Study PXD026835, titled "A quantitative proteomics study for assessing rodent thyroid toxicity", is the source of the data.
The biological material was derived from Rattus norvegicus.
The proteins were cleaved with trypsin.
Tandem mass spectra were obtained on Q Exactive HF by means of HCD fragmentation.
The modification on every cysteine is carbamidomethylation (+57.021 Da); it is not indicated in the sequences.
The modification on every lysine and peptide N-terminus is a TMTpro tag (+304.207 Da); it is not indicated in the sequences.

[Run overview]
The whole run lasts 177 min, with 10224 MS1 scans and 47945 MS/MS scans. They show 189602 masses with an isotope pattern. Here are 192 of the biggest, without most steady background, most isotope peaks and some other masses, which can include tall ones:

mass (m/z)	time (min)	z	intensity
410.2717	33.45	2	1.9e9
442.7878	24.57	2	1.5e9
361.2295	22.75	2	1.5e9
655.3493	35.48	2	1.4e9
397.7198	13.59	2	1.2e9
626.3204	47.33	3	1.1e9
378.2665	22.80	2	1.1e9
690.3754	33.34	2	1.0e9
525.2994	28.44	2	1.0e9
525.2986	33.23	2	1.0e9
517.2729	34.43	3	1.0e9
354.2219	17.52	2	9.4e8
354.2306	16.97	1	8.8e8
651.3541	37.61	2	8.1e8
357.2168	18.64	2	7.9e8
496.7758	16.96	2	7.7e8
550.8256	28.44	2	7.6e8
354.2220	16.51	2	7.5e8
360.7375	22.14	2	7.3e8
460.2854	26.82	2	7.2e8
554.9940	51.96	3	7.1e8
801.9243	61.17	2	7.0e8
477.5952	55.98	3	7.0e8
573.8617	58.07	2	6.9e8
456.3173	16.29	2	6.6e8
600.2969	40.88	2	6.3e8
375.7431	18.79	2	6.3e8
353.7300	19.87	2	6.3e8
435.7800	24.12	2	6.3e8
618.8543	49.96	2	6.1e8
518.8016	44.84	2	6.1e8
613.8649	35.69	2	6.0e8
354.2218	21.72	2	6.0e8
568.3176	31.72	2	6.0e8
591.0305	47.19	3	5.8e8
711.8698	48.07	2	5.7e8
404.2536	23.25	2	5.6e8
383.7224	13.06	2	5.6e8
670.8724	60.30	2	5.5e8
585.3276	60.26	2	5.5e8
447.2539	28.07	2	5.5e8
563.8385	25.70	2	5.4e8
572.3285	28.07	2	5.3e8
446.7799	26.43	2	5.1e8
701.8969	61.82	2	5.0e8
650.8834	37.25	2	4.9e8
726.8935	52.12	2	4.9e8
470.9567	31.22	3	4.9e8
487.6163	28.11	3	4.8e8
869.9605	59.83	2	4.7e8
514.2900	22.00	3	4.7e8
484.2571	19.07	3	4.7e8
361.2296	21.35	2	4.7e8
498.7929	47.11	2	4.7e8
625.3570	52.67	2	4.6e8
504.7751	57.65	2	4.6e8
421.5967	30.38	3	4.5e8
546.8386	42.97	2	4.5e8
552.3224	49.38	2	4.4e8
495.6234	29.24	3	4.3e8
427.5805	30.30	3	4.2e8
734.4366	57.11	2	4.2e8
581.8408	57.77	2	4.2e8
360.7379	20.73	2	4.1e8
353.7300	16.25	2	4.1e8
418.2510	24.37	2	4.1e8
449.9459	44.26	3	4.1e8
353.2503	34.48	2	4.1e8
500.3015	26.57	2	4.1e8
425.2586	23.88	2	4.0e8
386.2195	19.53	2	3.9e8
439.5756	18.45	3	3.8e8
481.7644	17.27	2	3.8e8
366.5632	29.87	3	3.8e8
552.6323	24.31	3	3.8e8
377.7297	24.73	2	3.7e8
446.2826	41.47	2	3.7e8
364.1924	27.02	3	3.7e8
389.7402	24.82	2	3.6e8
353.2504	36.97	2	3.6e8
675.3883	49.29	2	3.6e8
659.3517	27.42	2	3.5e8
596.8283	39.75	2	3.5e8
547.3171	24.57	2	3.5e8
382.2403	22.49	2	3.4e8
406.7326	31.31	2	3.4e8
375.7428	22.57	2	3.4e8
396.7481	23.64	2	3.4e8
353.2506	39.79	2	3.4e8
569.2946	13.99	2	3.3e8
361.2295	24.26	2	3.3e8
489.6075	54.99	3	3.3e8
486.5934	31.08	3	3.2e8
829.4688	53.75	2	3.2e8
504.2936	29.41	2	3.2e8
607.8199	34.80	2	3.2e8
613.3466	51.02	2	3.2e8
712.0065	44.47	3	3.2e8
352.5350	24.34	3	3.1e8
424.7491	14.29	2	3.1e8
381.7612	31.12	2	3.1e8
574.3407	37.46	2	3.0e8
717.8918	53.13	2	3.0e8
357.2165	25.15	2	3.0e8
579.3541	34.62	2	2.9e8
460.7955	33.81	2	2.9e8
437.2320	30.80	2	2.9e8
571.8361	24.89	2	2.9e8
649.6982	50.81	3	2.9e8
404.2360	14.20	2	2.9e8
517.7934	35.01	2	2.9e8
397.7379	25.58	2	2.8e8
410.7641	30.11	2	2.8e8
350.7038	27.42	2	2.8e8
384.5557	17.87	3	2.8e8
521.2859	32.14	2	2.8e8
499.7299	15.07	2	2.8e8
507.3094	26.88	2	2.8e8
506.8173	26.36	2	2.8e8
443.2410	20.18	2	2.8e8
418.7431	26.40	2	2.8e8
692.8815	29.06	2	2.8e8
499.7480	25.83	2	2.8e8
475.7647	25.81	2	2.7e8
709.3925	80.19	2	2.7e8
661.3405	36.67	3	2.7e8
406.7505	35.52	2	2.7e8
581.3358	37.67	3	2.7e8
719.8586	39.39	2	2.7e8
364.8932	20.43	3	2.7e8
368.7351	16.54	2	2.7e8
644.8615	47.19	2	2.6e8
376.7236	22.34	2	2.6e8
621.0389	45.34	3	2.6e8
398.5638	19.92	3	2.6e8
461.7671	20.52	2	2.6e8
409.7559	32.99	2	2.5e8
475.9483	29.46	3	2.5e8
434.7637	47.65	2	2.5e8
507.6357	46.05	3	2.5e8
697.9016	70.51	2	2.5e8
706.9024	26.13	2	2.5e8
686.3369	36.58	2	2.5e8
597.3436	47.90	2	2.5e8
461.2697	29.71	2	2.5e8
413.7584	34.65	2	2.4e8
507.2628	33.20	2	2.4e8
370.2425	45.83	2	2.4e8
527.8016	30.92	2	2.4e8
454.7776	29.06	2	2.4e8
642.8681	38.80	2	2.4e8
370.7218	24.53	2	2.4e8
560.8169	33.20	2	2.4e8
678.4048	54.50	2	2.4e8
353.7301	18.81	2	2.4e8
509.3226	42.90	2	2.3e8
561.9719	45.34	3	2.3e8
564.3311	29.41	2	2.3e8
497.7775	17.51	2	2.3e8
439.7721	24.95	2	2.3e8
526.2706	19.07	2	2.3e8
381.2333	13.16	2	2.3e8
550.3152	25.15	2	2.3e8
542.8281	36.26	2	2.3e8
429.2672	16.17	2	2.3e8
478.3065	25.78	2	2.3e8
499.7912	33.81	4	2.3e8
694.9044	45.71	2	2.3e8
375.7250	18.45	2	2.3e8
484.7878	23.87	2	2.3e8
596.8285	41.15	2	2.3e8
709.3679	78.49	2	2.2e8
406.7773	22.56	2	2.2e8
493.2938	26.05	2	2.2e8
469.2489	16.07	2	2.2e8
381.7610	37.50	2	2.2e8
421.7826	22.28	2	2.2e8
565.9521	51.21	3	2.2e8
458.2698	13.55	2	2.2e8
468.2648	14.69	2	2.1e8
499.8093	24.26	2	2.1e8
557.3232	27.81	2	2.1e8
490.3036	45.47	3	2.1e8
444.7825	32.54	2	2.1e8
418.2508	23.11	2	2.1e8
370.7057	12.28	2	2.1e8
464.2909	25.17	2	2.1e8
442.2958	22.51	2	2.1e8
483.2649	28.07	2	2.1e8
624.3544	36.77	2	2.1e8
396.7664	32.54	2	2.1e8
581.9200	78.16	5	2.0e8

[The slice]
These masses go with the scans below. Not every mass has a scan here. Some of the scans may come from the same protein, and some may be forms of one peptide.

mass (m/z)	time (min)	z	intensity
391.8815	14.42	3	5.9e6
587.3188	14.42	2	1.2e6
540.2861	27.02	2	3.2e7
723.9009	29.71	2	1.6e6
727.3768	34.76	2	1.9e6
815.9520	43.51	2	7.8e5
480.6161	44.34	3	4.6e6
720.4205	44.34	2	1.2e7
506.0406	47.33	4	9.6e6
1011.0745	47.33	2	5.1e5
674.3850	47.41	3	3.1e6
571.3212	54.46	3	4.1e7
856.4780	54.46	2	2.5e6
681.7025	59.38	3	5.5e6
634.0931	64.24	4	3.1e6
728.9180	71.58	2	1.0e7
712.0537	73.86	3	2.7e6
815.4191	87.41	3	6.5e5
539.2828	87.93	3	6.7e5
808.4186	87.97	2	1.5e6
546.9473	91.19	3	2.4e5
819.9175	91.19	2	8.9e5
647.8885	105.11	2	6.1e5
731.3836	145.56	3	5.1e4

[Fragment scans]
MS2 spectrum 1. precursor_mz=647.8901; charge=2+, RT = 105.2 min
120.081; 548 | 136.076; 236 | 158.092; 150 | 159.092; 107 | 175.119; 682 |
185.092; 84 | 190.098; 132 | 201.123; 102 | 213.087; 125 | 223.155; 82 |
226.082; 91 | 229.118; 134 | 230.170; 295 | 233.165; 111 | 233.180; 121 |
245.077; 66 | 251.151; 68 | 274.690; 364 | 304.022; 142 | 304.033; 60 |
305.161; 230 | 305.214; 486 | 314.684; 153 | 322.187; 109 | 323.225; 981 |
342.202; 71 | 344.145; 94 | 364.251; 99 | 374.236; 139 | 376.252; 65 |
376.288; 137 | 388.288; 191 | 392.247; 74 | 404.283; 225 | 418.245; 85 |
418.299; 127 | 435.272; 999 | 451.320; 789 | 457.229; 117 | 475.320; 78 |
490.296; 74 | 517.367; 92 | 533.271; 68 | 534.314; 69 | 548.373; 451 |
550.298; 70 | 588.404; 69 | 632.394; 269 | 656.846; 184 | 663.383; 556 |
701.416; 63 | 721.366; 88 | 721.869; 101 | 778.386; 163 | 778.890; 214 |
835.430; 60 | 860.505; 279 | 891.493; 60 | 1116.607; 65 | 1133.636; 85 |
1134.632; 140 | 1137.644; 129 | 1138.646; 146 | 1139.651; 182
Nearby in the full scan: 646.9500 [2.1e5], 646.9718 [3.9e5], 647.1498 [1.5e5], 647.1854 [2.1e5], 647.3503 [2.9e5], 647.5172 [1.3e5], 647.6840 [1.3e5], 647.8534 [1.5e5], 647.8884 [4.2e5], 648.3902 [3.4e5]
Peak annotations:
175.119 → y1+
322.187 → y2+
435.272 → y3+
550.298 → y4+
663.383 → y5+
891.493 → y7+
404.283 → b1+
517.367 → b2+
632.394 → b3+
860.505 → b5+
158.092 → y1-NH3+
305.161 → y2-NH3+
418.245 → y3-NH3+
533.271 → y4-NH3+
376.288 → a1+
342.202 → int(LDL)
344.145 → int(DLD)
457.229 → int(LDLD)
120.081 → immonium F
305.214 → cleaved tag
ID: VLDLDLFR [almost certain]
Source protein: Serine--tRNA ligase, cytoplasmic (Sars1, Q6P799)

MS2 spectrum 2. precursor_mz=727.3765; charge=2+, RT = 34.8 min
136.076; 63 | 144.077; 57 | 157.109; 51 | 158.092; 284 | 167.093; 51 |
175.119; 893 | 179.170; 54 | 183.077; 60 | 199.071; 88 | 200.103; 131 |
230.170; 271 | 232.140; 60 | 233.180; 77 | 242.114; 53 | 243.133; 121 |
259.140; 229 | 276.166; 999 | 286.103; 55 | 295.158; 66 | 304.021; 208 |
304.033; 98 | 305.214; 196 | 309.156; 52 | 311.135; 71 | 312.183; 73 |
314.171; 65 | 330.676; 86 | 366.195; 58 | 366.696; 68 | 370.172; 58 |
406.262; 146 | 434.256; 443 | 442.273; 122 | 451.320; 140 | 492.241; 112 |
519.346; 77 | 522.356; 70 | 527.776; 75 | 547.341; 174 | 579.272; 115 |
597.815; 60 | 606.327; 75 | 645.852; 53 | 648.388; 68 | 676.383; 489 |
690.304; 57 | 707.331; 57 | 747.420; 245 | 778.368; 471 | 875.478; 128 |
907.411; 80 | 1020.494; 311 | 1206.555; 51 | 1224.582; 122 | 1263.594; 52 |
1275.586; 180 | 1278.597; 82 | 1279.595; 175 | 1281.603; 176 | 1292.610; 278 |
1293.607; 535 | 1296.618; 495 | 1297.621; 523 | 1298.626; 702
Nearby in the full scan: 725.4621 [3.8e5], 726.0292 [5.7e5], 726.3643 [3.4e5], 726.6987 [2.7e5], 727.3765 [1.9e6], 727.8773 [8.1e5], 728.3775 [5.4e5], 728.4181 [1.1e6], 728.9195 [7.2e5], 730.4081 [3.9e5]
Peak annotations:
175.119 → y1+
276.166 → y2+
492.241 → y4+
579.272 → y5+
707.331 → y6+
778.368 → y7+
907.411 → y8+
1020.494 → y9+
434.256 → b1+
547.341 → b2+
676.383 → b3+
747.420 → b4+
875.478 → b5+
157.109 → y1-H2O+
158.092 → y1-NH3+
259.140 → y2-NH3+
690.304 → y6-NH3+
406.262 → a1+
519.346 → a2+
648.388 → a3+
200.103 → int(AQ)
243.133 → int(LE)
314.171 → int(LEA)
305.214 → cleaved tag
ID: ELEAQSSETR [almost certain]
Source protein: Myb-binding protein 1A (Mybbp1a, O35821)

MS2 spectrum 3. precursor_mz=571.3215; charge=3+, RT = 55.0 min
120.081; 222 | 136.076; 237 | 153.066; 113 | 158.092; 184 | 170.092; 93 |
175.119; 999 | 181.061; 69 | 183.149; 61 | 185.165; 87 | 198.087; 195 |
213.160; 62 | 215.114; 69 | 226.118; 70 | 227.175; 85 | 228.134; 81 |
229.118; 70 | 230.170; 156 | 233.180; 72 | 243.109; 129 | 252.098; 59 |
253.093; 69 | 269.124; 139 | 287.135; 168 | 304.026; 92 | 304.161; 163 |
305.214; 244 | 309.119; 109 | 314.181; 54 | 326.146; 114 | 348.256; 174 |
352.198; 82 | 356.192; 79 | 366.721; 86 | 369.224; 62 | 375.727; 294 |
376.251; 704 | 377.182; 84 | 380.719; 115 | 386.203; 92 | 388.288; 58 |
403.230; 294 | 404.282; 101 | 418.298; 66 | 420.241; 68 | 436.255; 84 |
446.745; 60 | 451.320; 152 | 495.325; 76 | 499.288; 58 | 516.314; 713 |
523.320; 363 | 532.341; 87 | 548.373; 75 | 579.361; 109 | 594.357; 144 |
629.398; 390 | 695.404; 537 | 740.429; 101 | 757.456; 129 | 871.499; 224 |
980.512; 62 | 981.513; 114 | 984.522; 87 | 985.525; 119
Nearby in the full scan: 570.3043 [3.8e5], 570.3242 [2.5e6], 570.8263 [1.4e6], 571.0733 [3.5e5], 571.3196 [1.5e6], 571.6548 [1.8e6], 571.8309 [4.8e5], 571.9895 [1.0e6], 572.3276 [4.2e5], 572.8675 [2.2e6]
Peak annotations:
175.119 → y1+
369.224 → y3+
579.361 → y5+
404.282 → b1+
532.341 → b2+
695.404 → b3+
158.092 → y1-NH3+
352.198 → y3-NH3+
136.076 → immonium Y
305.214 → cleaved tag
ID: VQYSHDVPLPPR [highly likely]
Source protein: Protein YIF1 (Yif1a, F7F3S4)

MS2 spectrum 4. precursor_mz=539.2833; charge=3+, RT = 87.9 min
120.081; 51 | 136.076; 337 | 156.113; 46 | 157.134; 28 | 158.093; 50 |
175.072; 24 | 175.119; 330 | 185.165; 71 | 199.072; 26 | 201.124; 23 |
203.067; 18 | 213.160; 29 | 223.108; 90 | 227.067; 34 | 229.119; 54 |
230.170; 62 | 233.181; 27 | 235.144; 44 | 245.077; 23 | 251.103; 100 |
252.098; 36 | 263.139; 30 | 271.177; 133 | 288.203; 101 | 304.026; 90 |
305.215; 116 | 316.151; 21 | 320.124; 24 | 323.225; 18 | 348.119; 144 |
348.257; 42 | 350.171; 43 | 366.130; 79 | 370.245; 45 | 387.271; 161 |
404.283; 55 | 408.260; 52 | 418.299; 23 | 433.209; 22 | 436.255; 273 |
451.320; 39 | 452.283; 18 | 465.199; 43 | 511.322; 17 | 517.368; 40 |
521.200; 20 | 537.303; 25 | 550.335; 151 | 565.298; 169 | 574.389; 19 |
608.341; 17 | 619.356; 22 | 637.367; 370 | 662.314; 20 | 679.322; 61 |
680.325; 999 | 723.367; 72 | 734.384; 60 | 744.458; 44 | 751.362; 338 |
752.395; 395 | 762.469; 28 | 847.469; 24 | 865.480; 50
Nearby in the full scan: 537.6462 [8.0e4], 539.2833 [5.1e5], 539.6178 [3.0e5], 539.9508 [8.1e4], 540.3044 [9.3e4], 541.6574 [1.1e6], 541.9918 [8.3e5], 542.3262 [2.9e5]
Peak annotations:
175.119 → y1+
288.203 → y2+
387.271 → y3+
550.335 → y4+
637.367 → y5+
752.395 → y6+
865.480 → y7+
436.255 → b1+
565.298 → b2+
680.325 → b3+
751.362 → b4+
158.093 → y1-NH3+
271.177 → y2-NH3+
370.245 → y3-NH3+
619.356 → y5-H2O+
734.384 → y6-H2O+
847.469 → y7-H2O+
662.314 → b3-H2O+
408.260 → a1+
537.303 → a2+
723.367 → a4+
175.072 → int(DS-CO)
185.165 → int(VI-CO)
201.124 → int(LD-CO)
203.067 → int(DS)
213.160 → int(VI)
223.108 → int(SY-CO)
227.067 → int(ED-H2O)
229.119 → int(LD)
235.144 → int(YV-CO)
245.077 → int(ED)
251.103 → int(SY)
263.139 → int(YV)
316.151 → int(LDS)
348.119 → int(DSY-H2O)
350.171 → int(SYV)
366.130 → int(DSY)
465.199 → int(DSYV)
136.076 → immonium Y
305.215 → cleaved tag
ID: MEDALDSYVIR [almost certain]
Source protein: Propionyl-CoA carboxylase alpha chain, mitochondrial (Pcca, P14882)

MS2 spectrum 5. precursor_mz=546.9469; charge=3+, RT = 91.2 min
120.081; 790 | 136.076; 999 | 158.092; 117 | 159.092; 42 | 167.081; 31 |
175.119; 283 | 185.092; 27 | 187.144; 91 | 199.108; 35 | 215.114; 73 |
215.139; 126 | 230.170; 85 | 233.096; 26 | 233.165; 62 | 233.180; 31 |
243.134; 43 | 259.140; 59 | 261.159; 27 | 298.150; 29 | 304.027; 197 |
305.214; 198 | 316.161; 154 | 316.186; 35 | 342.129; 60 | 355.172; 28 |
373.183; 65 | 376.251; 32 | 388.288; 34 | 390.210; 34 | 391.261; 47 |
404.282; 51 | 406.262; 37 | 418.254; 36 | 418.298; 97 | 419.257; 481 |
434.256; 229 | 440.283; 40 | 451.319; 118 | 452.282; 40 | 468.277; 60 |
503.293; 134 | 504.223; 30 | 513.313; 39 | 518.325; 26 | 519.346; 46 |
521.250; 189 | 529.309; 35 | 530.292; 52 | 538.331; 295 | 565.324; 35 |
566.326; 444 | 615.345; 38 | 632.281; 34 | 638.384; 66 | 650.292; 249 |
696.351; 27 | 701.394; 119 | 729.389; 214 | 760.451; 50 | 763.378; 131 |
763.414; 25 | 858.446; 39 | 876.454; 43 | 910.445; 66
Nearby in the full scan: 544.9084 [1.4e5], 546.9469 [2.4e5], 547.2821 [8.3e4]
Peak annotations:
175.119 → y1+
390.210 → y3+
521.250 → y4+
650.292 → y5+
763.378 → y6+
910.445 → y7+
419.257 → b1+
566.326 → b2+
729.389 → b3+
876.454 → b4+
158.092 → y1-NH3+
259.140 → y2-NH3+
373.183 → y3-NH3+
504.223 → y4-NH3+
632.281 → y5-H2O+
858.446 → b4-H2O+
391.261 → a1+
538.331 → a2+
701.394 → a3+
215.139 → int(LE-CO)
233.165 → int(FL-CO)
243.134 → int(LE)
261.159 → int(FL)
120.081 → immonium F
136.076 → immonium Y
305.214 → cleaved tag
ID: NFYFLEMNTR [almost certain]
Source protein: Propionyl-CoA carboxylase alpha chain, mitochondrial (Pcca, P14882)

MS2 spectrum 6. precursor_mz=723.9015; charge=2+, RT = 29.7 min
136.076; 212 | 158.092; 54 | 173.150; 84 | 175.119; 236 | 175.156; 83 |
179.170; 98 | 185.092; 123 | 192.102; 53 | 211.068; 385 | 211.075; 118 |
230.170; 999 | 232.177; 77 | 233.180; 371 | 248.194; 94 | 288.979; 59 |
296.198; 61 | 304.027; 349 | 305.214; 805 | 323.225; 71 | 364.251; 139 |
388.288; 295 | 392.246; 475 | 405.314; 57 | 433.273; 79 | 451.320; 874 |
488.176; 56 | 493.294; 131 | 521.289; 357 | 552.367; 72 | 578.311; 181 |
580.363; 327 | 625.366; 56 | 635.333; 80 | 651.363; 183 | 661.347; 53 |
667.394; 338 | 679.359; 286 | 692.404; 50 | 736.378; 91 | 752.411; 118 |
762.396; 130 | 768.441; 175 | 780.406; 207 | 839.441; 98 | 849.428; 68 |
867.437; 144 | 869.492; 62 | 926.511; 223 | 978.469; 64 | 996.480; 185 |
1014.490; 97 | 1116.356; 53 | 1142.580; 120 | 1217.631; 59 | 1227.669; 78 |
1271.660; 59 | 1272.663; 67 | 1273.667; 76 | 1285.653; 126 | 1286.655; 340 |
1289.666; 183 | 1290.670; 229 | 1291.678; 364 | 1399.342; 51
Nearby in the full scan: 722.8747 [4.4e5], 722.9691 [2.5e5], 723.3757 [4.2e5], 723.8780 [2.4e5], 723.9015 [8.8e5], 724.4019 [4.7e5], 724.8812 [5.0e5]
Peak annotations:
451.320 → y1+
580.363 → y2+
667.394 → y3+
768.441 → y4+
869.492 → y5+
926.511 → y6+
392.246 → b1+
521.289 → b2+
578.311 → b3+
679.359 → b4+
780.406 → b5+
867.437 → b6+
996.480 → b7+
661.347 → b4-H2O+
762.396 → b5-H2O+
849.428 → b6-H2O+
978.469 → b7-H2O+
364.251 → a1+
493.294 → a2+
651.363 → a4+
752.411 → a5+
839.441 → a6+
305.214 → cleaved tag
ID: SEGTTSEK [almost certain]
Source protein: Myb-binding protein 1A (Mybbp1a, O35821)

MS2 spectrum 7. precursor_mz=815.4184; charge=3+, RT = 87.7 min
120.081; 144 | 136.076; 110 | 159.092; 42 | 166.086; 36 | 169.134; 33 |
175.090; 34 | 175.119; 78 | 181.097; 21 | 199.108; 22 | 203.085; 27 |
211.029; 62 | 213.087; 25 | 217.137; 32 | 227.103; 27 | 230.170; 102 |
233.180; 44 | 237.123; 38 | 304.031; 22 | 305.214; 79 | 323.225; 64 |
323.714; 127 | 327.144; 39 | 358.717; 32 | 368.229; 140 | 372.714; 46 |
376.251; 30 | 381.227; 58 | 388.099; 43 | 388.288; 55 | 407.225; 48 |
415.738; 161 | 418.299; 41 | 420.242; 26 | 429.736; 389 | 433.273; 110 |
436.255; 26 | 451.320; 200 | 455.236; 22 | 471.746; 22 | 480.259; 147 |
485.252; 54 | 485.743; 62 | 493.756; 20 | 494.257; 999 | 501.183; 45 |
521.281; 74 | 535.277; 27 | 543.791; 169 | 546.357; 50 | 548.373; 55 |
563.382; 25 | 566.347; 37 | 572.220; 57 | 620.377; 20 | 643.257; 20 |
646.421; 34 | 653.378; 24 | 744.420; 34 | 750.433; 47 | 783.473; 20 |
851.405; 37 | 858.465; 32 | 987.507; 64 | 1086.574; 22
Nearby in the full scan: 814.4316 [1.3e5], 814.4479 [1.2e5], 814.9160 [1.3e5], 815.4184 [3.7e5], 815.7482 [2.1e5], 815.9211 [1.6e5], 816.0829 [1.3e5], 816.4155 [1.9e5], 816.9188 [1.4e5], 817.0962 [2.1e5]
Peak annotations:
175.119 → y1+
987.507 → b6+
1086.574 → b7+
120.081 → immonium F
136.076 → immonium Y
159.092 → immonium W
305.214 → cleaved tag
ID: TVM[Oxidation]YTAVGSEWRTFGYPR as its M+3 isotope [about even]
Source protein: Mitochondrial chaperone BCS1 (Bcs1l, A6JVV4), if the peptide is right

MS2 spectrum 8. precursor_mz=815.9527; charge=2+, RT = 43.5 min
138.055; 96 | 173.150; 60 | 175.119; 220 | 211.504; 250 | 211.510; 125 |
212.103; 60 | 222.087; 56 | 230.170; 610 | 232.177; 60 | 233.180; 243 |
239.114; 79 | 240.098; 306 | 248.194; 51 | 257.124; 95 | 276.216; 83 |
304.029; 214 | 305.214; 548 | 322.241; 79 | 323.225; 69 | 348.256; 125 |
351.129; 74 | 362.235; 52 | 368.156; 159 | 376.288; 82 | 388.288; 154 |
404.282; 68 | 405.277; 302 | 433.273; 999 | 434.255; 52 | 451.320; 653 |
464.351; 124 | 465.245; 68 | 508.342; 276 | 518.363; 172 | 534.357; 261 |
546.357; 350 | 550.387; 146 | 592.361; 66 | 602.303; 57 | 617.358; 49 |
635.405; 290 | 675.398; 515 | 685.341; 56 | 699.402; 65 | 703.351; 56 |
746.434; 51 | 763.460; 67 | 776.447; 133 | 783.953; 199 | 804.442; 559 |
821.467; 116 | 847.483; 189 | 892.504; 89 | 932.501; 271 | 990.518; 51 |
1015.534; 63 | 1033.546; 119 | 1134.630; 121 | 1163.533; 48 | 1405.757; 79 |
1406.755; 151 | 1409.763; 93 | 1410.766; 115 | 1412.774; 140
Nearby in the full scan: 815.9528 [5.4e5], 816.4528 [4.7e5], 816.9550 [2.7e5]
Peak annotations:
451.320 → y1+
699.402 → y3+
433.273 → b1+
546.357 → b2+
675.398 → b3+
804.442 → b4+
932.501 → b5+
1033.546 → b6+
534.357 → y2-CH4SO+
635.405 → y3-CH4SO+
763.460 → y4-CH4SO+
892.504 → y5-CH4SO+
1134.630 → y7-CH4SO+
1015.534 → b6-H2O+
405.277 → a1+
518.363 → a2+
776.447 → a4+
783.953 → precursor-CH4SO++
305.214 → cleaved tag
ID: QIEEQTM[Oxidation]K [almost certain]
Source protein: Radixin (Rdx, Q5PQK5)

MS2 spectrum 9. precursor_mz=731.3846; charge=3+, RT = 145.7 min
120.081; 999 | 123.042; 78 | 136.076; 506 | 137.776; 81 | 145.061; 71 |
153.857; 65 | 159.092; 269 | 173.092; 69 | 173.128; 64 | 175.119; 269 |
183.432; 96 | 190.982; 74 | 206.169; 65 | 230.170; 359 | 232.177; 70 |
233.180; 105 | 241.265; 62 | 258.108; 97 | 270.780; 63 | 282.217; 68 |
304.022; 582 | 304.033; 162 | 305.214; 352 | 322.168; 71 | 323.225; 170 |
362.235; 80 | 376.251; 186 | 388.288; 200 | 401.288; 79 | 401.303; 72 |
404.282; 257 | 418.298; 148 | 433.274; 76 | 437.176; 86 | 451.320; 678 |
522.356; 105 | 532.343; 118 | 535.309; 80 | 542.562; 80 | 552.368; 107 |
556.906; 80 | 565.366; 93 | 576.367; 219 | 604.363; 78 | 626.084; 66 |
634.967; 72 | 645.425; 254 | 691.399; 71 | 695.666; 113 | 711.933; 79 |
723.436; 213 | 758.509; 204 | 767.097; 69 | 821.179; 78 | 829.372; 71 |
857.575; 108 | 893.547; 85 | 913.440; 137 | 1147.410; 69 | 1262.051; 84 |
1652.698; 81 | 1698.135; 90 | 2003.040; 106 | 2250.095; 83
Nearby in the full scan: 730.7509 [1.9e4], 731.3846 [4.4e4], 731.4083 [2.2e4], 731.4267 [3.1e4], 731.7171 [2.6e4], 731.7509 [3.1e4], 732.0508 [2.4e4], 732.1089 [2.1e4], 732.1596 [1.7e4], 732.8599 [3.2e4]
Peak annotations: -
ID: none found

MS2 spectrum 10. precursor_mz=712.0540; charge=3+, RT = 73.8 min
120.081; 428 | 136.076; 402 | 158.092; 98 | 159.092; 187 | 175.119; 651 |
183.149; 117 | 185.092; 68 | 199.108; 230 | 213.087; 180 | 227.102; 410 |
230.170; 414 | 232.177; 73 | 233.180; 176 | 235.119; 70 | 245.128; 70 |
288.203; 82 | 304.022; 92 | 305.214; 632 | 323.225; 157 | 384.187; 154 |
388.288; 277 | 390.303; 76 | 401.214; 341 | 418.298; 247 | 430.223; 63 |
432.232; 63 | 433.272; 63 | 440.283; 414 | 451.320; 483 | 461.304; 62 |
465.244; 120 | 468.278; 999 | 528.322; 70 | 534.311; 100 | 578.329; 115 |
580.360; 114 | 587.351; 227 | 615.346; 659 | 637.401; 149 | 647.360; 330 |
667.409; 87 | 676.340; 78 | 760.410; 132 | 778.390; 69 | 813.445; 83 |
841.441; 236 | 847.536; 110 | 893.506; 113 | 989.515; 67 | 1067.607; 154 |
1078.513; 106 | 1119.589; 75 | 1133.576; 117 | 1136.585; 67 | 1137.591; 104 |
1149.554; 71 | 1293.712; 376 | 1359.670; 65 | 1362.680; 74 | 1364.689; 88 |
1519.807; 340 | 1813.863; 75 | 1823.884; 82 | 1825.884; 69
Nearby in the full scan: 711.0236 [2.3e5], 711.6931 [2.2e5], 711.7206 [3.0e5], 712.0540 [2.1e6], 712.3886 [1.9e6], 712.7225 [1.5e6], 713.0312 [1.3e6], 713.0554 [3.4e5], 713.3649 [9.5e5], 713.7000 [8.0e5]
Peak annotations:
175.119 → y1+
401.214 → y3+
1067.607 → y6+
534.311 → y6++
1293.712 → y8+
647.360 → y8++
1519.807 → y10+
760.410 → y10++
468.278 → b1+
615.346 → b2+
841.441 → b4+
158.092 → y1-NH3+
384.187 → y3-NH3+
440.283 → a1+
587.351 → a2+
813.445 → a4+
199.108 → int(PE-CO)
227.102 → int(PE)
245.128 → int(FP)
667.409 → int(SFK)
893.506 → int(PESFK)
120.081 → immonium F
136.076 → immonium Y
305.214 → cleaved tag
ID: YFPEPESFKPER [almost certain]
Source protein: 24-hydroxycholesterol 7-alpha-hydroxylase (Cyp39a1, A6JJ27)

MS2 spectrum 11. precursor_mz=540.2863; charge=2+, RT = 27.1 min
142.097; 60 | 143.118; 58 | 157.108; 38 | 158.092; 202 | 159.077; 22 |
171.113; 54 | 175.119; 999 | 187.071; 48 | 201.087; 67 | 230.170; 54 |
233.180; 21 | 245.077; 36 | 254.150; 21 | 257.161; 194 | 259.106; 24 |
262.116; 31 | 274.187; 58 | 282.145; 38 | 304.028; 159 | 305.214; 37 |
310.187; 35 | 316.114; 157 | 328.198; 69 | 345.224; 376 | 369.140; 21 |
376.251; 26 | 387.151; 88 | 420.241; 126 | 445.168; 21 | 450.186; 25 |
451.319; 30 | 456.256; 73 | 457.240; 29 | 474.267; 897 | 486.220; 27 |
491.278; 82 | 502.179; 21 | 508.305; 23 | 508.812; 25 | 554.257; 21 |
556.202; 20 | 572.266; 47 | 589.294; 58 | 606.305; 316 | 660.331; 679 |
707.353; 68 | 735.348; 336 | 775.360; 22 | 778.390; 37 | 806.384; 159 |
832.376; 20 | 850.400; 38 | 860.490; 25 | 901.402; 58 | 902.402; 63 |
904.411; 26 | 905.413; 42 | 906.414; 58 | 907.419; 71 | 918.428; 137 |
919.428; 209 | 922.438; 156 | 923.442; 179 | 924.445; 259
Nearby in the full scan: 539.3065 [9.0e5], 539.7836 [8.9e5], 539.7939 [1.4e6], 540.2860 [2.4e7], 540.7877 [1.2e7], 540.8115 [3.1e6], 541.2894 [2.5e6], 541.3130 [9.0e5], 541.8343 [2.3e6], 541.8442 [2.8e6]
Peak annotations:
175.119 → y1+
274.187 → y2+
345.224 → y3+
474.267 → y4+
589.294 → y5+
660.331 → y6+
420.241 → b1+
491.278 → b2+
606.305 → b3+
735.348 → b4+
806.384 → b5+
157.108 → y1-H2O+
158.092 → y1-NH3+
257.161 → y2-NH3+
328.198 → y3-NH3+
456.256 → y4-H2O+
457.240 → y4-NH3+
572.266 → y5-NH3+
707.353 → a4+
778.390 → a5+
143.118 → int(AV-CO)
159.077 → int(AD-CO)
171.113 → int(AV)
187.071 → int(AD)
201.087 → int(EA)
245.077 → int(DE)
316.114 → int(ADE)
387.151 → int(ADEA)
305.214 → cleaved tag
ID: DADEAVR [almost certain]
Source protein: Propionyl-CoA carboxylase alpha chain, mitochondrial (Pcca, P14882)

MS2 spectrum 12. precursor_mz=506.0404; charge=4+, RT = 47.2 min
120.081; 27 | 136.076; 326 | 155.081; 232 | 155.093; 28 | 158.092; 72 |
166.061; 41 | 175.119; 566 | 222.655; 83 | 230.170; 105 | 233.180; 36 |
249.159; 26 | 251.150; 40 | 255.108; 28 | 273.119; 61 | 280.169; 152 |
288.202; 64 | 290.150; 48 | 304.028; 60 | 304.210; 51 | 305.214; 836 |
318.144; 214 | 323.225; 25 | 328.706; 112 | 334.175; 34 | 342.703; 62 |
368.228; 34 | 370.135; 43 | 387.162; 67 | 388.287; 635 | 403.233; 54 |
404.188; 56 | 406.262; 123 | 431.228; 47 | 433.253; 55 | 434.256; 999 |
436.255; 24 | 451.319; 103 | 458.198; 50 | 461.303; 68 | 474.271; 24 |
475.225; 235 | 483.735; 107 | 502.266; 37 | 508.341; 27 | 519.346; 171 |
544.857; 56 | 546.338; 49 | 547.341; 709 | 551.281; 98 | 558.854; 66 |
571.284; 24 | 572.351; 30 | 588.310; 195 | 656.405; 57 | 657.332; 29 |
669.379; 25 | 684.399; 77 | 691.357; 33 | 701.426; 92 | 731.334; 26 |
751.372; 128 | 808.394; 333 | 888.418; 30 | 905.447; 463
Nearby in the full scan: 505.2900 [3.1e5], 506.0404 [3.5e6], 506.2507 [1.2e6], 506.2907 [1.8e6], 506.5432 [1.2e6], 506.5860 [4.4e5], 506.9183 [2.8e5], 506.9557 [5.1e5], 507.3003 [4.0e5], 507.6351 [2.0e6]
Peak annotations:
175.119 → y1+
404.188 → y3+
475.225 → y4+
588.310 → y5+
751.372 → y6+
808.394 → y7+
905.447 → y8+
669.379 → y9++
434.256 → b1+
547.341 → b2+
684.399 → b3+
342.703 → b3++
558.854 → b4++
158.092 → y1-NH3+
273.119 → y2-NH3+
387.162 → y3-NH3+
458.198 → y4-NH3+
571.284 → y5-NH3+
888.418 → y8-NH3+
406.262 → a1+
519.346 → a2+
656.405 → a3+
155.081 → int(PG)
251.150 → int(IH)
318.144 → int(PGY)
334.175 → int(GYL)
431.228 → int(PGYL)
502.266 → int(PGYLA)
136.076 → immonium Y
305.214 → cleaved tag
ID: EIHKPGYLANDR [almost certain]
Source protein: Radixin (Rdx, Q5PQK5)

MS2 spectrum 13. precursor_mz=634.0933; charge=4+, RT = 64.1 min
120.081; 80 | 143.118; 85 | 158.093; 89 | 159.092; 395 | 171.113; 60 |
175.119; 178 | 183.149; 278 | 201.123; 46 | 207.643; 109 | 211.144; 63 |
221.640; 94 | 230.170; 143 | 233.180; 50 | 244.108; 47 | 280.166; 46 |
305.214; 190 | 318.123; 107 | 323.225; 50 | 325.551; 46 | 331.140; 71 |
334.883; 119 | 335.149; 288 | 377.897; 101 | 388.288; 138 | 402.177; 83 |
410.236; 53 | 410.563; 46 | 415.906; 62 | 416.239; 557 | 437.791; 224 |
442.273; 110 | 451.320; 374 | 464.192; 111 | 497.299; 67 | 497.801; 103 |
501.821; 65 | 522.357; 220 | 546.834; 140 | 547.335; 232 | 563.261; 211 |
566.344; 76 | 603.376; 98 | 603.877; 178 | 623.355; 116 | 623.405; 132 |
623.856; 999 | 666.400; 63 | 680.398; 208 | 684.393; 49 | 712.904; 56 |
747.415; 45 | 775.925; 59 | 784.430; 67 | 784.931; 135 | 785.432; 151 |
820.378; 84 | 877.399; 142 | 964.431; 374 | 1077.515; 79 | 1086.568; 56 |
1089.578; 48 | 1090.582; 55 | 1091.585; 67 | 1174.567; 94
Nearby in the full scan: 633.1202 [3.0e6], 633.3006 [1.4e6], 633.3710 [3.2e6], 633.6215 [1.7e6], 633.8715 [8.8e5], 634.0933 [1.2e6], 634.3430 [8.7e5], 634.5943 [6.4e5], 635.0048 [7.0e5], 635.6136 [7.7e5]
Peak annotations:
175.119 → y1+
335.149 → y2+
464.192 → y3+
563.261 → y4+
820.378 → y6+
877.399 → y7+
964.431 → y8+
1077.515 → y9+
1174.567 → y10+
442.273 → b1+
221.640 → b1++
437.791 → b2++
501.821 → b3++
334.883 → b3+++
566.344 → b4++
377.897 → b4+++
623.856 → b5++
416.239 → b5+++
680.398 → b6++
158.093 → y1-NH3+
318.123 → y2-NH3+
402.177 → y6-NH3++
1091.585 → b14-NH3++
143.118 → int(AV-CO)
171.113 → int(AV)
183.149 → int(IP-CO)
201.123 → int(IS)
211.144 → int(IP)
244.108 → int(GW)
331.140 → int(SGW)
159.092 → immonium W
305.214 → cleaved tag
ID: HKQEDIPISGWAVECR [almost certain]
Source protein: Propionyl-CoA carboxylase alpha chain, mitochondrial (Pcca, P14882)

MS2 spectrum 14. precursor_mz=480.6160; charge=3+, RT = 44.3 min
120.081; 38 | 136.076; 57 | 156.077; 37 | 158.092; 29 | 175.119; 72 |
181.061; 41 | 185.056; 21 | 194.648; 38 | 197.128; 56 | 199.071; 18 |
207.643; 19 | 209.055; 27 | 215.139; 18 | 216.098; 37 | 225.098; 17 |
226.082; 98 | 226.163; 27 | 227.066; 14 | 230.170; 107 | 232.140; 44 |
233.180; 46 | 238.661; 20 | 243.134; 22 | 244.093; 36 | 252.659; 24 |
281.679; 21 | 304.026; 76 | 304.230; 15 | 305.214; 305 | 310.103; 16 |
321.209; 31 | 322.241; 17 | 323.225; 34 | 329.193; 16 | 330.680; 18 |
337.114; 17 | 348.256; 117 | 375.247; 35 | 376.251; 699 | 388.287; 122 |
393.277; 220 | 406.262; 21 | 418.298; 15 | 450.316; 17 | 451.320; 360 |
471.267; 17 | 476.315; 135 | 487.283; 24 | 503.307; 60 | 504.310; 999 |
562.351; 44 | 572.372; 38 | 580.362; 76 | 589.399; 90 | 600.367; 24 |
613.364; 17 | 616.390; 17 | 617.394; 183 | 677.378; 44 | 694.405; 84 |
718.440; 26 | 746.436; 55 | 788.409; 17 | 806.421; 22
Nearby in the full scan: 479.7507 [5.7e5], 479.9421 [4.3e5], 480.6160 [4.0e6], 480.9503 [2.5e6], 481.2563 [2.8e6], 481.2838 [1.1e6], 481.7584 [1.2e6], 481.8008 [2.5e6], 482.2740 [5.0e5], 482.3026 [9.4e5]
Peak annotations:
451.320 → y1+
226.163 → y1++
580.362 → y2+
694.405 → y3+
376.251 → b1+
504.310 → b2+
617.394 → b3+
746.436 → b4+
562.351 → y2-H2O+
281.679 → y2-H2O++
677.378 → y3-NH3+
806.421 → y4-NH3+
487.283 → b2-NH3+
600.367 → b3-NH3+
348.256 → a1+
476.315 → a2+
589.399 → a3+
718.440 → a4+
215.139 → int(LE-CO)
216.098 → int(EN-CO)
226.082 → int(EN-H2O)
243.134 → int(LE)
244.093 → int(EN)
305.214 → cleaved tag
ID: AQLENEK [almost certain]
Source protein: Radixin (Rdx, Q5PQK5)

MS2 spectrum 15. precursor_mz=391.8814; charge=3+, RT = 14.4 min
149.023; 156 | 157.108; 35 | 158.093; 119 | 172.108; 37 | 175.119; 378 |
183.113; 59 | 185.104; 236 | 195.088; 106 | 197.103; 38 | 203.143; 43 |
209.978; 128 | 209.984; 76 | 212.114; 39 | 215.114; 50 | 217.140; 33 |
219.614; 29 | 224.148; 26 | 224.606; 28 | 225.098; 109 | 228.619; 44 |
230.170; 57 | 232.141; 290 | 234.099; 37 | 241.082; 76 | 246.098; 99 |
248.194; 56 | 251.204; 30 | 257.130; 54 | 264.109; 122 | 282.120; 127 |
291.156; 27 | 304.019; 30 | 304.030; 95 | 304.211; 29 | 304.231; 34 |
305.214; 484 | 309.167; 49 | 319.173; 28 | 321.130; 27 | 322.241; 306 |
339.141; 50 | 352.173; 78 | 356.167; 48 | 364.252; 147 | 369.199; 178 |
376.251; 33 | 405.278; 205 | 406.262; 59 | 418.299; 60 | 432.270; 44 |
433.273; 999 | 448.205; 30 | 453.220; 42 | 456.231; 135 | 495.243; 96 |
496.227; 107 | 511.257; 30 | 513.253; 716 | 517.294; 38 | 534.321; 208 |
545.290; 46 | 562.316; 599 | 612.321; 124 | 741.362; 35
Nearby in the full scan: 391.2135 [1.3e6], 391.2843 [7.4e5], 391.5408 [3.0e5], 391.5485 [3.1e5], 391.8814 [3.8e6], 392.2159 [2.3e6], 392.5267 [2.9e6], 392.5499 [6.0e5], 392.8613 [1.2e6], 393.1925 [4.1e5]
Peak annotations:
175.119 → y1+
232.141 → y2+
369.199 → y3+
185.104 → y3++
456.231 → y4+
228.619 → y4++
513.253 → y5+
257.130 → y5++
612.321 → y6+
741.362 → y7+
433.273 → b1+
562.316 → b2+
157.108 → y1-H2O+
158.093 → y1-NH3+
215.114 → y2-NH3+
352.173 → y3-NH3+
219.614 → y4-H2O++
495.243 → y5-H2O+
496.227 → y5-NH3+
545.290 → b2-NH3+
405.278 → a1+
534.321 → a2+
195.088 → int(HG)
197.103 → int(SH-CO)
225.098 → int(SH)
264.109 → int(GSH-H2O)
282.120 → int(GSH)
339.141 → int(GSHG)
305.214 → cleaved tag
ID: QEVGSHGR [almost certain]
Source protein: Serine--tRNA ligase, cytoplasmic (Sars1, Q6P799)

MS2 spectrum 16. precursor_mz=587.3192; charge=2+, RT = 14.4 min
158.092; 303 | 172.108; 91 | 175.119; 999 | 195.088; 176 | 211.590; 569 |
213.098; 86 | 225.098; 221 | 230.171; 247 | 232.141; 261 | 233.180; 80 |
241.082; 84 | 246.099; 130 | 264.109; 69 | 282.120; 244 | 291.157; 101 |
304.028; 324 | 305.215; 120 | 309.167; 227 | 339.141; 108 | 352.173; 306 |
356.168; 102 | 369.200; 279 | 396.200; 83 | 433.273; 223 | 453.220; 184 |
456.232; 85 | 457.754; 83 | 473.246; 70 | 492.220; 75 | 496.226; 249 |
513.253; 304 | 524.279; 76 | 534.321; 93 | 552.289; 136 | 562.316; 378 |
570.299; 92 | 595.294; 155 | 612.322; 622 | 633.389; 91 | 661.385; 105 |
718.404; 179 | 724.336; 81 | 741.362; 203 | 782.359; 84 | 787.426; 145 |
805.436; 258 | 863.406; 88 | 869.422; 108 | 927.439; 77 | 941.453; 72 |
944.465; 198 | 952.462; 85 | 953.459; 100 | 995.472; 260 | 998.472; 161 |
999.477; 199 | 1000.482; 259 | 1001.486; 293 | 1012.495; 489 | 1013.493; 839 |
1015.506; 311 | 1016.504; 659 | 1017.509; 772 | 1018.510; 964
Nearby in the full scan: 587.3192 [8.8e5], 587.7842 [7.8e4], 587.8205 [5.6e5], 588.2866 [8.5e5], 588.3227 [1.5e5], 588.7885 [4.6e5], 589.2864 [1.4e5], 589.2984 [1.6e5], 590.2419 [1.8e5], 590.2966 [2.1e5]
The same neutral mass as scan 15, in a different charge state and at about the same time. Shared peaks include that scan's b2+, y1+, y2+, y3+, y4+, y5+, y6+ and y7+.
Peak annotations:
175.119 → y1+
232.141 → y2+
369.200 → y3+
456.232 → y4+
513.253 → y5+
612.322 → y6+
741.362 → y7+
433.273 → b1+
562.316 → b2+
661.385 → b3+
718.404 → b4+
805.436 → b5+
158.092 → y1-NH3+
352.173 → y3-NH3+
496.226 → y5-NH3+
595.294 → y6-NH3+
724.336 → y7-NH3+
787.426 → b5-H2O+
534.321 → a2+
633.389 → a3+
264.109 → int(GSH-H2O)
282.120 → int(GSH)
339.141 → int(GSHG)
305.215 → cleaved tag
ID: QEVGSHGR [almost certain]
Source protein: Serine--tRNA ligase, cytoplasmic (Sars1, Q6P799)

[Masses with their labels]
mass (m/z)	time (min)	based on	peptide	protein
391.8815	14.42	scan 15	QEVGSHGR	Sars1
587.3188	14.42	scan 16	QEVGSHGR	Sars1
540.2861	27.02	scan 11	DADEAVR	Pcca
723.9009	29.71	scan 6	SEGTTSEK	Mybbp1a
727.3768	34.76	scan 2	ELEAQSSETR	Mybbp1a
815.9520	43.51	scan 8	QIEEQTM[Oxidation]K	Rdx
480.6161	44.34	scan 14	AQLENEK	Rdx
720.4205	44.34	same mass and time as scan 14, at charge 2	AQLENEK	Rdx
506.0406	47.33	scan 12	EIHKPGYLANDR	Rdx
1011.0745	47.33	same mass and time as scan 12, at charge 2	EIHKPGYLANDR	Rdx
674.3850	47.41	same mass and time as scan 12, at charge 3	EIHKPGYLANDR	Rdx
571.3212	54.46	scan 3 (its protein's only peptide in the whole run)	VQYSHDVPLPPR	Yif1a (rests on one peptide)
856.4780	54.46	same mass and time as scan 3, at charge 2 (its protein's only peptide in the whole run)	VQYSHDVPLPPR	Yif1a (rests on one peptide)
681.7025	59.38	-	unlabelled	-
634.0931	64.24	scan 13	HKQEDIPISGWAVECR	Pcca
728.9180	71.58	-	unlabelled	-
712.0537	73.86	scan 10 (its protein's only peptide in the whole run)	YFPEPESFKPER	Cyp39a1 (rests on one peptide)
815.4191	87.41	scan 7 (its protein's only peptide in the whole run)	TVM[Oxidation]YTAVGSEWRTFGYPR as its M+3 isotope (only a guess)	Bcs1l, if the peptide is right (rests on one peptide)
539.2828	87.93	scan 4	MEDALDSYVIR	Pcca
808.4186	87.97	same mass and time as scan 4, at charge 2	MEDALDSYVIR	Pcca
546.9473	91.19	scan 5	NFYFLEMNTR	Pcca
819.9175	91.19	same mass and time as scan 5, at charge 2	NFYFLEMNTR	Pcca
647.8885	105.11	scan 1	VLDLDLFR	Sars1
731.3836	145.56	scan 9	unlabelled	-

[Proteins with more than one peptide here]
- Scans 1, 15 and 16: 2 peptides of Serine--tRNA ligase, cytoplasmic (Sars1, Q6P799). These scans cover residues 2-9 and 303-310 of its 512 residues.
- Scans 2 and 6: 2 peptides of Myb-binding protein 1A (Mybbp1a, O35821). These scans cover residues 580-589 and 1189-1196 of its 1344 residues.
- Scans 4, 5, 11 and 13: 4 peptides of Propionyl-CoA carboxylase alpha chain, mitochondrial (Pcca, P14882). These scans cover residues 210-216, 353-362, 393-408 and 475-485 of its 737 residues.
- Scans 8, 12 and 14: 3 peptides of Radixin (Rdx, Q5PQK5). These scans cover residues 181-192, 362-368 and 394-401 of its 645 residues.